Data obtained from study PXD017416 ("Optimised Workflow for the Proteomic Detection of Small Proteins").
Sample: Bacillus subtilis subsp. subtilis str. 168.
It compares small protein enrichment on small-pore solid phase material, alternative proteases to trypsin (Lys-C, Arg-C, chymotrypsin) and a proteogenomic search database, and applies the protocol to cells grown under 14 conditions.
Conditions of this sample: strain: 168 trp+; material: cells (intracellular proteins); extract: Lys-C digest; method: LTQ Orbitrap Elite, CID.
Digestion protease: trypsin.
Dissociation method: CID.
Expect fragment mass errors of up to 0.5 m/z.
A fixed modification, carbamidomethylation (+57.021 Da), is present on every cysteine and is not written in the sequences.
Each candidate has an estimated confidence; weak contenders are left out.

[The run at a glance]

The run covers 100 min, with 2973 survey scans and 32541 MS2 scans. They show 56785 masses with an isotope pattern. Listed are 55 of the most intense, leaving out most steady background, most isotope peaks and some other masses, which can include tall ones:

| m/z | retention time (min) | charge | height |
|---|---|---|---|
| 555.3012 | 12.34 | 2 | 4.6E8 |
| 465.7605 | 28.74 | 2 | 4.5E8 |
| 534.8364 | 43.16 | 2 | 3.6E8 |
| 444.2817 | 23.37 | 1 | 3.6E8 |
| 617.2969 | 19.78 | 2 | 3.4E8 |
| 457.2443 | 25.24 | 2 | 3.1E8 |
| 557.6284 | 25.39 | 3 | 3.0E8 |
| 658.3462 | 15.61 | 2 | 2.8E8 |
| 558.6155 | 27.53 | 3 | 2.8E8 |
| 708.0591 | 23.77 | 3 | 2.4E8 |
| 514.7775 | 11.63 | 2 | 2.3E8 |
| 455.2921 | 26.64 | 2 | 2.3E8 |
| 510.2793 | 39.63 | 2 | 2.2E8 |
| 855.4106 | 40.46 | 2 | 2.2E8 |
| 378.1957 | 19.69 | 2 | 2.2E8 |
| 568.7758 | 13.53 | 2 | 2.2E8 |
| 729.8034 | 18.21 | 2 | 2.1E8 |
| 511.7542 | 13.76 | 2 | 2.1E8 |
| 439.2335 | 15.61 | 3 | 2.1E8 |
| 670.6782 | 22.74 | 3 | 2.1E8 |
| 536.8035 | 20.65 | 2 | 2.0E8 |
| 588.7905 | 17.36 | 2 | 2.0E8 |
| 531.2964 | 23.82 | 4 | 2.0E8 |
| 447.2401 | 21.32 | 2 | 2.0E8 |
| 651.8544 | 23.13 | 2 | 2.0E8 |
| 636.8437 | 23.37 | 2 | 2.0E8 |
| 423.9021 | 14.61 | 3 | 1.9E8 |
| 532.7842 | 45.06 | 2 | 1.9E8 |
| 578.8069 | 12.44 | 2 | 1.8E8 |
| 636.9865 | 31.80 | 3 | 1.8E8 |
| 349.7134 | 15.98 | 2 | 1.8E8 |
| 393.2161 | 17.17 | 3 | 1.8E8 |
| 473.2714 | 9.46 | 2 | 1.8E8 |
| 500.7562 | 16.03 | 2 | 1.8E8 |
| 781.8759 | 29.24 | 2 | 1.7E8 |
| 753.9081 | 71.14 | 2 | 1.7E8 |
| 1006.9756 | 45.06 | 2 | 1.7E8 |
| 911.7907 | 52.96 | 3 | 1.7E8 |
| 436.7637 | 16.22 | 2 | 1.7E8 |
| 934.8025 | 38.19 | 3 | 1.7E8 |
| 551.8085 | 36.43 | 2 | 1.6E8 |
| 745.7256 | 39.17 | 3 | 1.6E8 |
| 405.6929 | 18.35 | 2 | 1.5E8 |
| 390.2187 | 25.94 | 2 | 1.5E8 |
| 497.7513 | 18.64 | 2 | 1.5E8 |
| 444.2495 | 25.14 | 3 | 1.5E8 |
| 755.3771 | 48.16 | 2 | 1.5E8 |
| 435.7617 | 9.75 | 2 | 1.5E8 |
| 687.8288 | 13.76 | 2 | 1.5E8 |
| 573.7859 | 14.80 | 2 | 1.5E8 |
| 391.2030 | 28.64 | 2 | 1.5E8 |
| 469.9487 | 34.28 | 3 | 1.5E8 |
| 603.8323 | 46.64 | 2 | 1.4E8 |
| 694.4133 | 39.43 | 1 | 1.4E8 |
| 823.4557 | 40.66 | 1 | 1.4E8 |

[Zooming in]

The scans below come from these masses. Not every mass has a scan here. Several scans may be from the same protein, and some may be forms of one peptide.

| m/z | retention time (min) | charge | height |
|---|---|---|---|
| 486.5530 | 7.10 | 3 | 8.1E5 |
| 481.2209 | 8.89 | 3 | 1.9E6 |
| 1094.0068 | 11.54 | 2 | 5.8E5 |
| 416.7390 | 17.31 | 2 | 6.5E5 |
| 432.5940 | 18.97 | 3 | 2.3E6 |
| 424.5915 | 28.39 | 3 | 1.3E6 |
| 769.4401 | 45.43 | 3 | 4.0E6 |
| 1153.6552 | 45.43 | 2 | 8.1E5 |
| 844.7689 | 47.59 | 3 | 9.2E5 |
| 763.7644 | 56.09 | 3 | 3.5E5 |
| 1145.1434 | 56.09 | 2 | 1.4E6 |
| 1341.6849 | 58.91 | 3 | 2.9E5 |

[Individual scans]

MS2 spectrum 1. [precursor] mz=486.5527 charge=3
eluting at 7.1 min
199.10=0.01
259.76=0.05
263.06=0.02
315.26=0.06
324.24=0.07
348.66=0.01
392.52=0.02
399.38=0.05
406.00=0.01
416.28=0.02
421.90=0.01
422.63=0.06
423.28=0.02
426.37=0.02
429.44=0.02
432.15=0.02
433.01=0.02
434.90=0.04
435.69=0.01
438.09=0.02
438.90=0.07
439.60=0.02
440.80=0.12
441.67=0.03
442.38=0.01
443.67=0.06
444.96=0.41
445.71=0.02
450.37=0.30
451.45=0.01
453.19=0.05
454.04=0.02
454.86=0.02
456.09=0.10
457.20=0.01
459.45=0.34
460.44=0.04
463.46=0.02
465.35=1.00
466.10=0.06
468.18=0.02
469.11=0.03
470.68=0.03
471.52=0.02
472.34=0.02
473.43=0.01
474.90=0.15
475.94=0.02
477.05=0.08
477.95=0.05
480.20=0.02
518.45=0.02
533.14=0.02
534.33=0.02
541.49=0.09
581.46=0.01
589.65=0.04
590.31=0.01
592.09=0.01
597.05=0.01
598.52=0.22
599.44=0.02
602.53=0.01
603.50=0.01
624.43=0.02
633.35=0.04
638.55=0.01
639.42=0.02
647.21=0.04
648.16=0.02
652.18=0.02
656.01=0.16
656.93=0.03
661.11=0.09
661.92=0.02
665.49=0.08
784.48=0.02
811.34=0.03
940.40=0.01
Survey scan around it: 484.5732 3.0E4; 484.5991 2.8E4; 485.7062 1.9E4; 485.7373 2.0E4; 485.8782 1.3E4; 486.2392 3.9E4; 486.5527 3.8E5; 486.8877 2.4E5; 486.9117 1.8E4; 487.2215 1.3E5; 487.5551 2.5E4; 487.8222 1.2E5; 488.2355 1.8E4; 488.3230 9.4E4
Assignments:
ion	m/z
b2	263.06
y5^2	324.24
y7^2	459.45
b7^2	470.68
y4	518.45
y8^2	541.49
y9^2	598.52
y10^2	656.01
b6	811.34
Assignment: M[Oxidation]DNYRDENRTK
Posterior probability: 0.99
Source protein: Serine protease Do-like HtrA (htrA, O34358)

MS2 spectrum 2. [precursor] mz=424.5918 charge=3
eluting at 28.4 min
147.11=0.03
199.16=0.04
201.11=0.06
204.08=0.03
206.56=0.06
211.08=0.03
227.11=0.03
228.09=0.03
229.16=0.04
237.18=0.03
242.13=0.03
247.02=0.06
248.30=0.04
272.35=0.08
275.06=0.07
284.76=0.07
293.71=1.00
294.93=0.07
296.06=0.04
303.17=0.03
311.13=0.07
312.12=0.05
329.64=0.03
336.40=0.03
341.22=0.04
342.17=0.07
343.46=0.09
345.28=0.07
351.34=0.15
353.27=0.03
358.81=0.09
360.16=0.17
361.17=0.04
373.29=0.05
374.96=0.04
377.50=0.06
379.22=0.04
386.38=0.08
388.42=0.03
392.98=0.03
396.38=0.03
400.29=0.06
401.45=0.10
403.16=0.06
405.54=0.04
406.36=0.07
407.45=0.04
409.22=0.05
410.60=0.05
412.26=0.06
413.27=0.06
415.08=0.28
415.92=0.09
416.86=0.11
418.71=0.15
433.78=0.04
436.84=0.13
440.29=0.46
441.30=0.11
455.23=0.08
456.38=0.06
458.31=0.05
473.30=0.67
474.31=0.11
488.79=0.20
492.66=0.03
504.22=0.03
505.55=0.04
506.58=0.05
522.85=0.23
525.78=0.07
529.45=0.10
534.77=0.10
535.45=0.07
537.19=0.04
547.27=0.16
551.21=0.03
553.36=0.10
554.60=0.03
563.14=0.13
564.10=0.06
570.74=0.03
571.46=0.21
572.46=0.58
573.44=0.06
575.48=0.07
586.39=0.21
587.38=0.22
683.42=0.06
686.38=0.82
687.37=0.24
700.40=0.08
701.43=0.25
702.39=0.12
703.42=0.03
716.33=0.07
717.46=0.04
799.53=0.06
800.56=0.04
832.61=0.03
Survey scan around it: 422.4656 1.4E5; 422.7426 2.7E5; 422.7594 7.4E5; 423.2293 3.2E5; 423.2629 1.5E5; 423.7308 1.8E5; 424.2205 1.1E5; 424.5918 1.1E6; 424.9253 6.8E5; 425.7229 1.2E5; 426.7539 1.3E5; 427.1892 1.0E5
Assignments:
ion	m/z
y1	147.11
y2	204.08
b2	228.09
y5^2	293.71
b3	341.22
y6^2	351.34
y3	360.16
y3 isotope	361.17
y7^2	416.86
parent-18^3	418.71
b4	440.29
b4 isotope	441.30
y4-18	455.23
y4	473.30
y4 isotope	474.31
y9^2	522.85
b9^2	534.77
b5-18	553.36
b5	571.46
y5	586.39
b6	686.38
b6 isotope	687.37
y6	701.43
y6 isotope	702.39
b7	799.53
Assignment: ARLVMDLIRGK
Posterior probability: 0.99
Source protein: Large ribosomal subunit protein uL22 (rplV, P42060)

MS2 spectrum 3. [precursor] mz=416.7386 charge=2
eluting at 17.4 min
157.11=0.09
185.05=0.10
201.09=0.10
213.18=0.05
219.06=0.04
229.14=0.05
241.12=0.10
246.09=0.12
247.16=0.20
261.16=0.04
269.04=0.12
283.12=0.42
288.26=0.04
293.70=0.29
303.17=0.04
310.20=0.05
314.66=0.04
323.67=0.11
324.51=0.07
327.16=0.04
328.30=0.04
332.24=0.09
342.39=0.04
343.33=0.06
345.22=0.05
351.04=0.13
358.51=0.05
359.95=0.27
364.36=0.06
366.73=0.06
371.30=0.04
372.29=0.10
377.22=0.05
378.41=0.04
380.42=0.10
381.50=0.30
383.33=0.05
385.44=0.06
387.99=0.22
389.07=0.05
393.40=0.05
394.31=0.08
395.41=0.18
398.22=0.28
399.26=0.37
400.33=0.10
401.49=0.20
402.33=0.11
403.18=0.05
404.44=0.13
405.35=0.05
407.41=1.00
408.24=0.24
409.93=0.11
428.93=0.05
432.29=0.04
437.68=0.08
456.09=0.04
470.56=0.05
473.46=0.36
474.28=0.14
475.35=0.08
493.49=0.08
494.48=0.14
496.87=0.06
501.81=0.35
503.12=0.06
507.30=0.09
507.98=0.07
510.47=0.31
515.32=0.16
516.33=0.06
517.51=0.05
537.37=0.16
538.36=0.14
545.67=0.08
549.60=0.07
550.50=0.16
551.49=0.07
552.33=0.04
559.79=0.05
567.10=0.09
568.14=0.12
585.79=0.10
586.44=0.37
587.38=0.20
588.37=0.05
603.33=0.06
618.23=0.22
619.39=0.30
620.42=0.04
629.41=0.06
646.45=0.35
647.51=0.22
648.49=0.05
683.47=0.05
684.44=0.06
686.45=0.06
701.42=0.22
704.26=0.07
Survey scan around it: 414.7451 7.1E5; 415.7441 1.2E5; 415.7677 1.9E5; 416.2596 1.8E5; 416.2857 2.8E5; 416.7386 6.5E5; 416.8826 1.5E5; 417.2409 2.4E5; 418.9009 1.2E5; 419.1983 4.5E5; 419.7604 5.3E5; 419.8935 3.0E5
Against scan 2, this peptide measures about 439.29 Da lighter. The peaks in common include scan 2's y4, y5 and y6. Moved by the same mass: scan 2's b6 to 247.16 (b2 here).
Assignments:
ion	m/z
a2	219.06
b2-18	229.14
b2	247.16
a3	332.24
parent-18^2	407.41
y4	473.46
y4 isotope	474.28
y5	586.44
b5	629.41
y6-18	683.47
b6	686.45
y6	701.42
Assignment: MDLIRGK
Posterior probability: 0.98
Source protein: Large ribosomal subunit protein uL22 (rplV, P42060)

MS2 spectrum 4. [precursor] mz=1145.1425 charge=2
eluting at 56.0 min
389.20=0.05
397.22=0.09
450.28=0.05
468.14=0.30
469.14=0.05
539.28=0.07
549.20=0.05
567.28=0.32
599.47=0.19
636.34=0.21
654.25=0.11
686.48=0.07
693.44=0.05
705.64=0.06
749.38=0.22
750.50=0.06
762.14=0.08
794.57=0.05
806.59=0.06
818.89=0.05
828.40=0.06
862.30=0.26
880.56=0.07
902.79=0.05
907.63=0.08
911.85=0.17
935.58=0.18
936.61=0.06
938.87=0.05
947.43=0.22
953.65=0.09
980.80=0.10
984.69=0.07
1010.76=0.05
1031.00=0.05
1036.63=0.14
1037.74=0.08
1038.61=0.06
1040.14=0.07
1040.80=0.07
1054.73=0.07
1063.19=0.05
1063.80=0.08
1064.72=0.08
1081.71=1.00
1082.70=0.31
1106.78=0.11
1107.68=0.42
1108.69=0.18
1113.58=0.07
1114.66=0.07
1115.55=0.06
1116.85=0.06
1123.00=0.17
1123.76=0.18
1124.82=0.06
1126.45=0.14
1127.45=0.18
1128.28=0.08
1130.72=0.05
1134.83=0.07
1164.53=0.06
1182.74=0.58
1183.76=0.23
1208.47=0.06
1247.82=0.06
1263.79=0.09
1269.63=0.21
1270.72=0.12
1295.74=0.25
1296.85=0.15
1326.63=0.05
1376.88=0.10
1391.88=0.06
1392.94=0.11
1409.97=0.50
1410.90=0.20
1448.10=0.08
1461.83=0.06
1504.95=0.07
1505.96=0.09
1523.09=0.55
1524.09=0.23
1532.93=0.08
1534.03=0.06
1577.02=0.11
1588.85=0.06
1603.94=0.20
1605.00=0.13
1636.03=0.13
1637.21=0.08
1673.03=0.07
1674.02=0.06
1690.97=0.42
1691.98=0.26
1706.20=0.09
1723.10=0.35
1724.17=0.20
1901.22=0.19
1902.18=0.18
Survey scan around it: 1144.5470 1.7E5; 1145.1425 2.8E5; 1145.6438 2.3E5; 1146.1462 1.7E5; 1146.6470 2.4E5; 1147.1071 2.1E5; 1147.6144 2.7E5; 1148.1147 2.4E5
Assignments:
ion	m/z
y3	389.20
b4	397.22
b5-18	450.28
b5	468.14
b5 isotope	469.14
a6	539.28
b6	567.28
y5	599.47
b7-18	636.34
b7	654.25
y6	686.48
y13^2	705.64
b8-18	749.38
y14^2	762.14
y16^2	862.30
b9	880.56
y17^2	911.85
y18^2	947.43
y9	984.69
y20^2	1040.14
y10	1081.71
y10 isotope	1082.70
b11	1107.68
b11 isotope	1108.69
y11	1182.74
y11 isotope	1183.76
y12	1295.74
y12 isotope	1296.85
y13-18	1391.88
y13-17	1392.94
y13	1409.97
y13 isotope	1410.90
b14	1461.83
y14-17	1505.96
y14	1523.09
y14 isotope	1524.09
b15	1532.93
b15 isotope	1534.03
b16	1603.94
b16 isotope	1605.00
y15	1636.03
y15 isotope	1637.21
b17-18	1673.03
b17	1690.97
b17 isotope	1691.98
y16	1723.10
y16 isotope	1724.17
b19	1901.22
b19 isotope	1902.18
Assignment: [Gln->pyro-Glu]-QVGEAVSILNLTPRAASPIIEK
Posterior probability: 0.99
Source protein: Large ribosomal subunit protein uL22 (rplV, P42060)

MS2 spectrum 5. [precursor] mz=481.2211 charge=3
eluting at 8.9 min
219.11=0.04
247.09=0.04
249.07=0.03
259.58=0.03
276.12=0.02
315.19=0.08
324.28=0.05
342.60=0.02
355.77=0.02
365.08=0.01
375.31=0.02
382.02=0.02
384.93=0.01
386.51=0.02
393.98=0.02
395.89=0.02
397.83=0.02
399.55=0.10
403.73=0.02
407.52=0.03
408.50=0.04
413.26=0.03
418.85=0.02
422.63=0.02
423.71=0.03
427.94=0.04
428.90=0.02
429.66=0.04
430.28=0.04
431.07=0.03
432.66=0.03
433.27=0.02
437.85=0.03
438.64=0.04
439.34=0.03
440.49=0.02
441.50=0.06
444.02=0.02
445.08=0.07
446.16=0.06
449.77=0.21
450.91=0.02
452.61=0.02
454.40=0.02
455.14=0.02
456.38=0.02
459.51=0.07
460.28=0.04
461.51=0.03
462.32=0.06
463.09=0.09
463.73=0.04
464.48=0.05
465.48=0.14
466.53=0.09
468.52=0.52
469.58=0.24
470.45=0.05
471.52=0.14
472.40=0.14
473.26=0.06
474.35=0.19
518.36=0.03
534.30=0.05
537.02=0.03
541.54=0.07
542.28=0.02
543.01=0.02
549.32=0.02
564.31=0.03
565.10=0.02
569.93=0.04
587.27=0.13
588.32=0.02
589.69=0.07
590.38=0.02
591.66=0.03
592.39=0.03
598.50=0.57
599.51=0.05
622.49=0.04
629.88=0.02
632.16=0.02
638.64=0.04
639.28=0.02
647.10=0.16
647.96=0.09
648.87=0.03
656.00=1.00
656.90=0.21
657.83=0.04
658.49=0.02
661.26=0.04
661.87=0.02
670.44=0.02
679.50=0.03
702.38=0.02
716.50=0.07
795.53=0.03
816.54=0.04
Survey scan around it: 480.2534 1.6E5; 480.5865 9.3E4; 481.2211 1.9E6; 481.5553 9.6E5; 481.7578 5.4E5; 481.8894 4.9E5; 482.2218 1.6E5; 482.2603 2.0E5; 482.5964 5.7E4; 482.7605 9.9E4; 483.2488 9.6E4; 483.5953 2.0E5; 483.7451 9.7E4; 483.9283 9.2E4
Relative to scan 1, the neutral mass is about 15.99 Da lighter. Shared peaks include that scan's y4, y9^2 and y10^2. Moved by the same mass, divided by the ion's charge: scan 1's b2 to 247.09, b7^2 to 463.09.
Assignments:
ion	m/z
b2	247.09
y9^3	399.55
b7^2	463.09
y4	518.36
y9^2	598.50
y10^2	656.00
Assignment: MDNYRDENRTK
Posterior probability: 0.99
Source protein: Serine protease Do-like HtrA (htrA, O34358)

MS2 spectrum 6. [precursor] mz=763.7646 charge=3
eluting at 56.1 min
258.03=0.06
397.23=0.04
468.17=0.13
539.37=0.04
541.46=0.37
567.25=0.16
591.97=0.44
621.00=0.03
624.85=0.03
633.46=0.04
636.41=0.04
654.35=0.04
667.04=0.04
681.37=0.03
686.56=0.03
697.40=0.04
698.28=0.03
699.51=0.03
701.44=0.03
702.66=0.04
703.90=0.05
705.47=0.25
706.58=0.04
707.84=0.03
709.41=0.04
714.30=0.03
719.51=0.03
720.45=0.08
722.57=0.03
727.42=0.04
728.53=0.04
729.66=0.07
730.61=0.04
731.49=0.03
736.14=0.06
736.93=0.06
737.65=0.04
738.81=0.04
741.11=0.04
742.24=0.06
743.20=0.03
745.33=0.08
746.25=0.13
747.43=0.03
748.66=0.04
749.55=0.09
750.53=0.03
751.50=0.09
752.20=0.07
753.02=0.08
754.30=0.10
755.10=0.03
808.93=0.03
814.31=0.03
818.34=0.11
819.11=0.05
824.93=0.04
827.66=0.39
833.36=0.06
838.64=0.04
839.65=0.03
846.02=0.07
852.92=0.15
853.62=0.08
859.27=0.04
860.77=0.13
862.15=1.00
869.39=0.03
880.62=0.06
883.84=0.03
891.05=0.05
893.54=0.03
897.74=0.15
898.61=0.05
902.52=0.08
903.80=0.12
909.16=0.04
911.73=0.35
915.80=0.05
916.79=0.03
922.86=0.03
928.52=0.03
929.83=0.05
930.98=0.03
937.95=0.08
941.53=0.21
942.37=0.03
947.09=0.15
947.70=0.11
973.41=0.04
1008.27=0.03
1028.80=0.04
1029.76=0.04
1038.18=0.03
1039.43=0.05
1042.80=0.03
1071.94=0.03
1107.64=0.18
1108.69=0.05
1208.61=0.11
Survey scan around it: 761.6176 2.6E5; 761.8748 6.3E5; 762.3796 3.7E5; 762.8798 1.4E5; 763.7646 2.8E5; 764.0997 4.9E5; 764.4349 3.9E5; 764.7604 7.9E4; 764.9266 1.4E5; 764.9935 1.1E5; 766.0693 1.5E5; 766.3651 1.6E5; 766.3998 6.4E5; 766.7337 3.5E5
Same neutral mass as scan 4, in a different charge state and at about the same time. Recurring here: that scan's b5, b6, b7, b11, y13^2, y16^2, y17^2 and y18^2.
Assignments:
ion	m/z
b4	397.23
b5	468.17
y10^2	541.46
b6	567.25
y11^2	591.97
b7	654.35
y13^2	705.47
y15^2	818.34
y16-18^2	852.92
y16^2	862.15
y17-18^2	902.52
y17^2	911.73
y18-18^2	937.95
y18^2	947.09
b11	1107.64
b11 isotope	1108.69
b12	1208.61
Assignment: [Gln->pyro-Glu]-QVGEAVSILNLTPRAASPIIEK
Posterior probability: 0.99
Source protein: Large ribosomal subunit protein uL22 (rplV, P42060)

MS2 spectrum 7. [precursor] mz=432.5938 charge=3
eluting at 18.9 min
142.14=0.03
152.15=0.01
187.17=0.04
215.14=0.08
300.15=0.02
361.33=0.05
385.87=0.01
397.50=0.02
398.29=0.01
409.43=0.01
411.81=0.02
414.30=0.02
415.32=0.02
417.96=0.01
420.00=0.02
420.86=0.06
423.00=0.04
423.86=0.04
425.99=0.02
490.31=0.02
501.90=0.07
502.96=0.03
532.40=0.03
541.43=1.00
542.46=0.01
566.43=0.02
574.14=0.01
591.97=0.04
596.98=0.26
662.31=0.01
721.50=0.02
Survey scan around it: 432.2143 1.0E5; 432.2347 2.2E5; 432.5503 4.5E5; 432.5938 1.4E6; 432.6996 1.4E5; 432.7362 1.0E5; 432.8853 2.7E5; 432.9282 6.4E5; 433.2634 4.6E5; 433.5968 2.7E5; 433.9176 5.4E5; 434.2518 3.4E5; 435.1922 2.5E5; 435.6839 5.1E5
Relative to scan 6, the neutral mass is about 993.51 Da lighter. Shared peaks include that scan's y10^2 and y11^2. Moved by the same mass: scan 6's b12 to 215.14 (b2 here).
Assignments:
ion	m/z
a2	187.17
b2	215.14
y5^2	300.15
y10^3	361.33
b10-18^2	501.90
y10-18^2	532.40
y10^2	541.43
y11^2	591.97
Assignment: LTPRAASPIIEK
Posterior probability: 0.65
Source protein: Large ribosomal subunit protein uL22 (rplV, P42060), if the peptide is right

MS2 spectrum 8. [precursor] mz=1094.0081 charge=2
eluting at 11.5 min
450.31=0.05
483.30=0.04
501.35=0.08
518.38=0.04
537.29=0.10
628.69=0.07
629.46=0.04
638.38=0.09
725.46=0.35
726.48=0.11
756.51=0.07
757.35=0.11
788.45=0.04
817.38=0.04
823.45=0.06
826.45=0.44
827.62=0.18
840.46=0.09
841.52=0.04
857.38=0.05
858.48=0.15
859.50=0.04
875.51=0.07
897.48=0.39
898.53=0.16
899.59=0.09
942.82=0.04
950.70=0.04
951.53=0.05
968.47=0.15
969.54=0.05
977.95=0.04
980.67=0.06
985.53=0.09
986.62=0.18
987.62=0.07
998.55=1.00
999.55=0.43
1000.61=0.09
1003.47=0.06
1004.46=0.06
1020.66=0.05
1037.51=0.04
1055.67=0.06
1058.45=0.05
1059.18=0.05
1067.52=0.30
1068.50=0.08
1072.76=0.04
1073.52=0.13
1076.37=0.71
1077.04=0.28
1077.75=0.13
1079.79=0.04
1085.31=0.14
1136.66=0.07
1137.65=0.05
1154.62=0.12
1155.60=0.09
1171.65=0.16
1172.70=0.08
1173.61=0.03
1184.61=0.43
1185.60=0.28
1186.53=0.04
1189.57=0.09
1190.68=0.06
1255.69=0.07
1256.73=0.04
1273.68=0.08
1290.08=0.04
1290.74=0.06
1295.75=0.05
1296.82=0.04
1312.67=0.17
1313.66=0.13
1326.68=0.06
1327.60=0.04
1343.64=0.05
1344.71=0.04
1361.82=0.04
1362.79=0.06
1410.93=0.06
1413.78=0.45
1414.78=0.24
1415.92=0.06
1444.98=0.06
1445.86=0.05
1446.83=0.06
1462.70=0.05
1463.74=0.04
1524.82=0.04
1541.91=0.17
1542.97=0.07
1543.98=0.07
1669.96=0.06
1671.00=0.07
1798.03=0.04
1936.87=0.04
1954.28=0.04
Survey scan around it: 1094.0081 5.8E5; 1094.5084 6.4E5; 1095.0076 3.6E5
Assignments:
ion	m/z
y4	450.31
b5-17	501.35
b5	518.38
y5	537.29
y6	638.38
y7	725.46
y7 isotope	726.48
b7-18	756.51
b7-17	757.35
y8	826.45
y8 isotope	827.62
b8-18	857.38
b8-17	858.48
b8-17 isotope	859.50
b8	875.51
y9	897.48
y9 isotope	898.53
b9-18	985.53
y19^2 or b9-17	986.62
y10	998.55
y10 isotope	999.55
b9	1003.47
b10-17	1073.52
parent-18^2	1085.31
b11-18	1171.65
b11-18 isotope	1172.70
y12	1184.61
y12 isotope	1185.60
b11	1189.57
b11 isotope	1190.68
b12-17	1273.68
b12	1290.74
y13-17	1295.75
y13-17 isotope	1296.82
y13	1312.67
y13 isotope	1313.66
b13-18	1343.64
b13	1361.82
y14	1413.78
y14 isotope	1414.78
b14	1462.70
b14 isotope	1463.74
y15-17	1524.82
y15	1541.91
y15 isotope	1542.97
y16	1669.96
y16 isotope	1671.00
y17	1798.03
b19-17	1936.87
Assignment: QSSSQQQTQSVTATSTSSESK
Posterior probability: 0.99
Source protein: Serine protease Do-like HtrA (htrA, O34358)

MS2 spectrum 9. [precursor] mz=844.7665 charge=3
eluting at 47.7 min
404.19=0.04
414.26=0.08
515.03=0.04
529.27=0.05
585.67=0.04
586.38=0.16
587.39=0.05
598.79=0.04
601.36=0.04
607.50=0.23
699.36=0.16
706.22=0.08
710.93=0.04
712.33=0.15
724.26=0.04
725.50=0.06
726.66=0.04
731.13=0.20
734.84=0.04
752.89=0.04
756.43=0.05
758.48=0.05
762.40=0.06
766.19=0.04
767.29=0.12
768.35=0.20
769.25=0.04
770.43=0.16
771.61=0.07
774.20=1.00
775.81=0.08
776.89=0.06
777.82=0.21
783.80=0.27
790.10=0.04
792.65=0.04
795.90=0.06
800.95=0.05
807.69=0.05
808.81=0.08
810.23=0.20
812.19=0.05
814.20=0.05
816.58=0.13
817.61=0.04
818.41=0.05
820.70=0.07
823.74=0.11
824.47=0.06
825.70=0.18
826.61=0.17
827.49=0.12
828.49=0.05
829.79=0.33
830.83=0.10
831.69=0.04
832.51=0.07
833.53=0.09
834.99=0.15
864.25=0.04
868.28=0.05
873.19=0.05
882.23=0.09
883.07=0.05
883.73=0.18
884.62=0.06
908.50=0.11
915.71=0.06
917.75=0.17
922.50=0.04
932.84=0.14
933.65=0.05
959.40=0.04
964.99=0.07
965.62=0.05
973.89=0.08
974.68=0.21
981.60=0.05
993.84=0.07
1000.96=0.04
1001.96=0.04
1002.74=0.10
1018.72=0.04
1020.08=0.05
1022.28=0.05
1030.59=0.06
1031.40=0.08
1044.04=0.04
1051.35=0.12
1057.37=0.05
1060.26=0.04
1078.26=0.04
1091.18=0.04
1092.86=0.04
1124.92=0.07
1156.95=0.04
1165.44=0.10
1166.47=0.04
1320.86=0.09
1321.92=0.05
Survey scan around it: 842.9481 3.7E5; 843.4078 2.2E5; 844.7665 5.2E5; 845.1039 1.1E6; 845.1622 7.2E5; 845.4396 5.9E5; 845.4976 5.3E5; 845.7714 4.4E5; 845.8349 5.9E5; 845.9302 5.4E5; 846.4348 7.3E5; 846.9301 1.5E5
Assignments:
ion	m/z
y4	414.26
y5	529.27
y6	586.38
y6 isotope	587.39
y7	699.36
y8	770.43
y8 isotope	771.61
b15^2	775.81
b16-18^2	816.58
b16^2	825.70
b17^2	882.23
y9	883.73
y9 isotope	884.62
b18-18^2	908.50
b18^2	917.75
b19^2	973.89
b20^2	1002.74
y21^2 or b21-18^2	1051.35
b23^2	1165.44
Assignment: VANFGDSSDLRTGETVIAIGDPLGK
Posterior probability: 0.99
Source protein: Serine protease Do-like HtrA (htrA, O34358)

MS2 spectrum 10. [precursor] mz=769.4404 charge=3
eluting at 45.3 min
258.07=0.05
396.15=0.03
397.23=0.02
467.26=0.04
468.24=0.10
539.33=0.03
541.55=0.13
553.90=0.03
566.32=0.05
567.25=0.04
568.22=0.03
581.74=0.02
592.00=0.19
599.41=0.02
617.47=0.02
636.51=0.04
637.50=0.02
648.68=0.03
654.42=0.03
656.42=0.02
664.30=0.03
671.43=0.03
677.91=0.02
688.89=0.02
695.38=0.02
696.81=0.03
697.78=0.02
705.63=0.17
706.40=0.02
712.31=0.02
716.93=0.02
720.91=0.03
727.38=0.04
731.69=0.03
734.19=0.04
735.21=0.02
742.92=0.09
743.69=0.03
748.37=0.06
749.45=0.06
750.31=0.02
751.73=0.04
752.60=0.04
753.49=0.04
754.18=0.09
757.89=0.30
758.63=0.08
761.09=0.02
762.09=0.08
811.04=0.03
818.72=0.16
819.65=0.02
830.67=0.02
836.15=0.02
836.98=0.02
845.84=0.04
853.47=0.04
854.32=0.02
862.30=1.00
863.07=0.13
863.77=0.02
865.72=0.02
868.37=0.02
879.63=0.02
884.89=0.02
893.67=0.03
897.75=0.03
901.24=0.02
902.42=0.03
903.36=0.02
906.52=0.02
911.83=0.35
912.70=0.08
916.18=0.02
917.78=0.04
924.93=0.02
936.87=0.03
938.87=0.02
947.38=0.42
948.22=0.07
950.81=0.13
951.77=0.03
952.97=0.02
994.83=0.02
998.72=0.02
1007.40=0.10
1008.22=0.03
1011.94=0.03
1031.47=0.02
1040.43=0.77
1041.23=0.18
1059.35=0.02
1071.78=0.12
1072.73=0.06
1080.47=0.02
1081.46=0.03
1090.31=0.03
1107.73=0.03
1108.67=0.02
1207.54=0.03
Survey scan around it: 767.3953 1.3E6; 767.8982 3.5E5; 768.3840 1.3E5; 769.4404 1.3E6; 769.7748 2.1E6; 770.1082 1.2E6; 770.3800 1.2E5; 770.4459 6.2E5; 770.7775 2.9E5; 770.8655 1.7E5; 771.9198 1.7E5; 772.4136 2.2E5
Against scan 6, this peptide measures about 17.03 Da heavier. The peaks in common include that scan's y10^2, y11^2, y13^2, y15^2, y16^2, y17^2 and y18^2. Moved by the same mass: that scan's b7 to 671.43.
Assignments:
ion	m/z
b5-18	467.26
b5-17	468.24
y10^2	541.55
b6-18	566.32
y11^2	592.00
b7	671.43
y13^2	705.63
y14^2	762.09
y15^2	818.72
y16^2	862.30
y17^2	911.83
y18^2	947.38
b19-18^2	950.81
y20^2	1040.43
b21-18^2	1071.78
Assignment: QVGEAVSILNLTPRAASPIIEK
Posterior probability: 0.99
Source protein: Large ribosomal subunit protein uL22 (rplV, P42060)

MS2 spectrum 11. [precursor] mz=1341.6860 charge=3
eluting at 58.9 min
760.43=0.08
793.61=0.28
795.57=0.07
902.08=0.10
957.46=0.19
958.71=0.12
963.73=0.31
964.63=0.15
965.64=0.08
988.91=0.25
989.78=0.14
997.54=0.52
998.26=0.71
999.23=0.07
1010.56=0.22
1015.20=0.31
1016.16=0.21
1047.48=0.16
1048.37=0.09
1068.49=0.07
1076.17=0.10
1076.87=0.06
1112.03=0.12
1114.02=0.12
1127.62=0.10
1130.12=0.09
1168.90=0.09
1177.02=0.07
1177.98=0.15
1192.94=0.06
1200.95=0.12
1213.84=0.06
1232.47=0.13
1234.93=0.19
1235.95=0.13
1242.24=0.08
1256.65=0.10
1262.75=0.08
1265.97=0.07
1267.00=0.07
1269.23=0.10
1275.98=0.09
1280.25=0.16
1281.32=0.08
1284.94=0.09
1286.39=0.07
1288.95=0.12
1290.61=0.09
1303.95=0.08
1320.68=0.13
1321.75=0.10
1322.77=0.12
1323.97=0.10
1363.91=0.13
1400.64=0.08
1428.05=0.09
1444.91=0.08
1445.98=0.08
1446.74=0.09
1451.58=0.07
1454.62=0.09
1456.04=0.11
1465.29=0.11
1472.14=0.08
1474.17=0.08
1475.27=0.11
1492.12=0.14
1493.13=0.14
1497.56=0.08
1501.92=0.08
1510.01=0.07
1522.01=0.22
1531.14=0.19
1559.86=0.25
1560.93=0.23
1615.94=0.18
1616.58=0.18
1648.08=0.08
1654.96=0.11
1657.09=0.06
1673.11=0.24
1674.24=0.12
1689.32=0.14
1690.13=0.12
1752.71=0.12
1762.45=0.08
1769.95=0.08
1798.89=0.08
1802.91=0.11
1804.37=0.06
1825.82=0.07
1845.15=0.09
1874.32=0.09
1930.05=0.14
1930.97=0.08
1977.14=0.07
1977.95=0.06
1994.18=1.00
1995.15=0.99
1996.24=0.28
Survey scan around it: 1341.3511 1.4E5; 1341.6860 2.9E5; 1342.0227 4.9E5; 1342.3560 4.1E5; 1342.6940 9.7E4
Assignments:
ion	m/z
y7	793.61
y9	963.73
y9 isotope	964.63
y18^2	998.26
b18^2	1015.20
y10	1076.87
y20^2	1112.03
b20^2	1127.62
y11	1177.98
b11	1200.95
y12	1234.93
y12 isotope	1235.95
b22^2	1267.00
y23^2	1290.61
a12	1303.95
y13	1363.91
b13	1444.91
b13 isotope	1445.98
y26^2	1456.04
y14	1492.12
y14 isotope	1493.13
b27^2	1531.14
b14	1559.86
b14 isotope	1560.93
b29^2	1615.94
y15	1654.96
b15	1673.11
b15 isotope	1674.24
b32-18^2	1752.71
y16	1769.95
y32^2	1798.89
b33^2	1825.82
b17	1930.05
b17 isotope	1930.97
y18-18	1977.14
y18-18 isotope	1977.95
Assignment: GQIERPYIGVSMLDLEQVPQN[Deamidated]YQEGTLGLFGSQLNK
Posterior probability: 0.40
Could also be: GQIERPYIGVSMLDLEQVPQNYQ[Deamidated]EGTLGLFGSQLNK 0.35; GQIERPYIGVSMLDLEQVPQ[Deamidated]NYQEGTLGLFGSQLNK 0.05
The doubt is over which residue is modified.
Source protein: Serine protease Do-like HtrA (htrA, O34358)

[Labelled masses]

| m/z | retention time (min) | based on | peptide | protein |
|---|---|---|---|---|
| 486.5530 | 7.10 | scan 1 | M[Oxidation]DNYRDENRTK | htrA |
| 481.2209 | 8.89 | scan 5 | MDNYRDENRTK | htrA |
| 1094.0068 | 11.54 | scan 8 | QSSSQQQTQSVTATSTSSESK | htrA |
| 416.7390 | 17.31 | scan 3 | MDLIRGK | rplV |
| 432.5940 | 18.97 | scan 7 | LTPRAASPIIEK (uncertain) | rplV, if the peptide is right |
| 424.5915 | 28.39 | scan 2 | ARLVMDLIRGK | rplV |
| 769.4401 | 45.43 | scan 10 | QVGEAVSILNLTPRAASPIIEK | rplV |
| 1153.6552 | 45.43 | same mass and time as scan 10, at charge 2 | QVGEAVSILNLTPRAASPIIEK | rplV |
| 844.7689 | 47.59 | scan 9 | VANFGDSSDLRTGETVIAIGDPLGK | htrA |
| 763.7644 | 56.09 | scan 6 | [Gln->pyro-Glu]-QVGEAVSILNLTPRAASPIIEK | rplV |
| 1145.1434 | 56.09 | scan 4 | [Gln->pyro-Glu]-QVGEAVSILNLTPRAASPIIEK | rplV |
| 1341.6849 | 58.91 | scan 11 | GQIERPYIGVSMLDLEQVPQN[Deamidated]YQEGTLGLFGSQLNK (site uncertain) | htrA |

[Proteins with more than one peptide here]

- Scans 1, 5, 8, 9 and 11: 4 peptides of Serine protease Do-like HtrA (htrA, O34358). These scans cover residues 1-11, 81-101, 223-247 and 337-372 of its 449 residues.
- Scans 2, 3, 4, 6 and 10: 3 peptides of Large ribosomal subunit protein uL22 (rplV, P42060). These scans cover residues 17-49 of its 113 residues. Scan 7 may belong here too.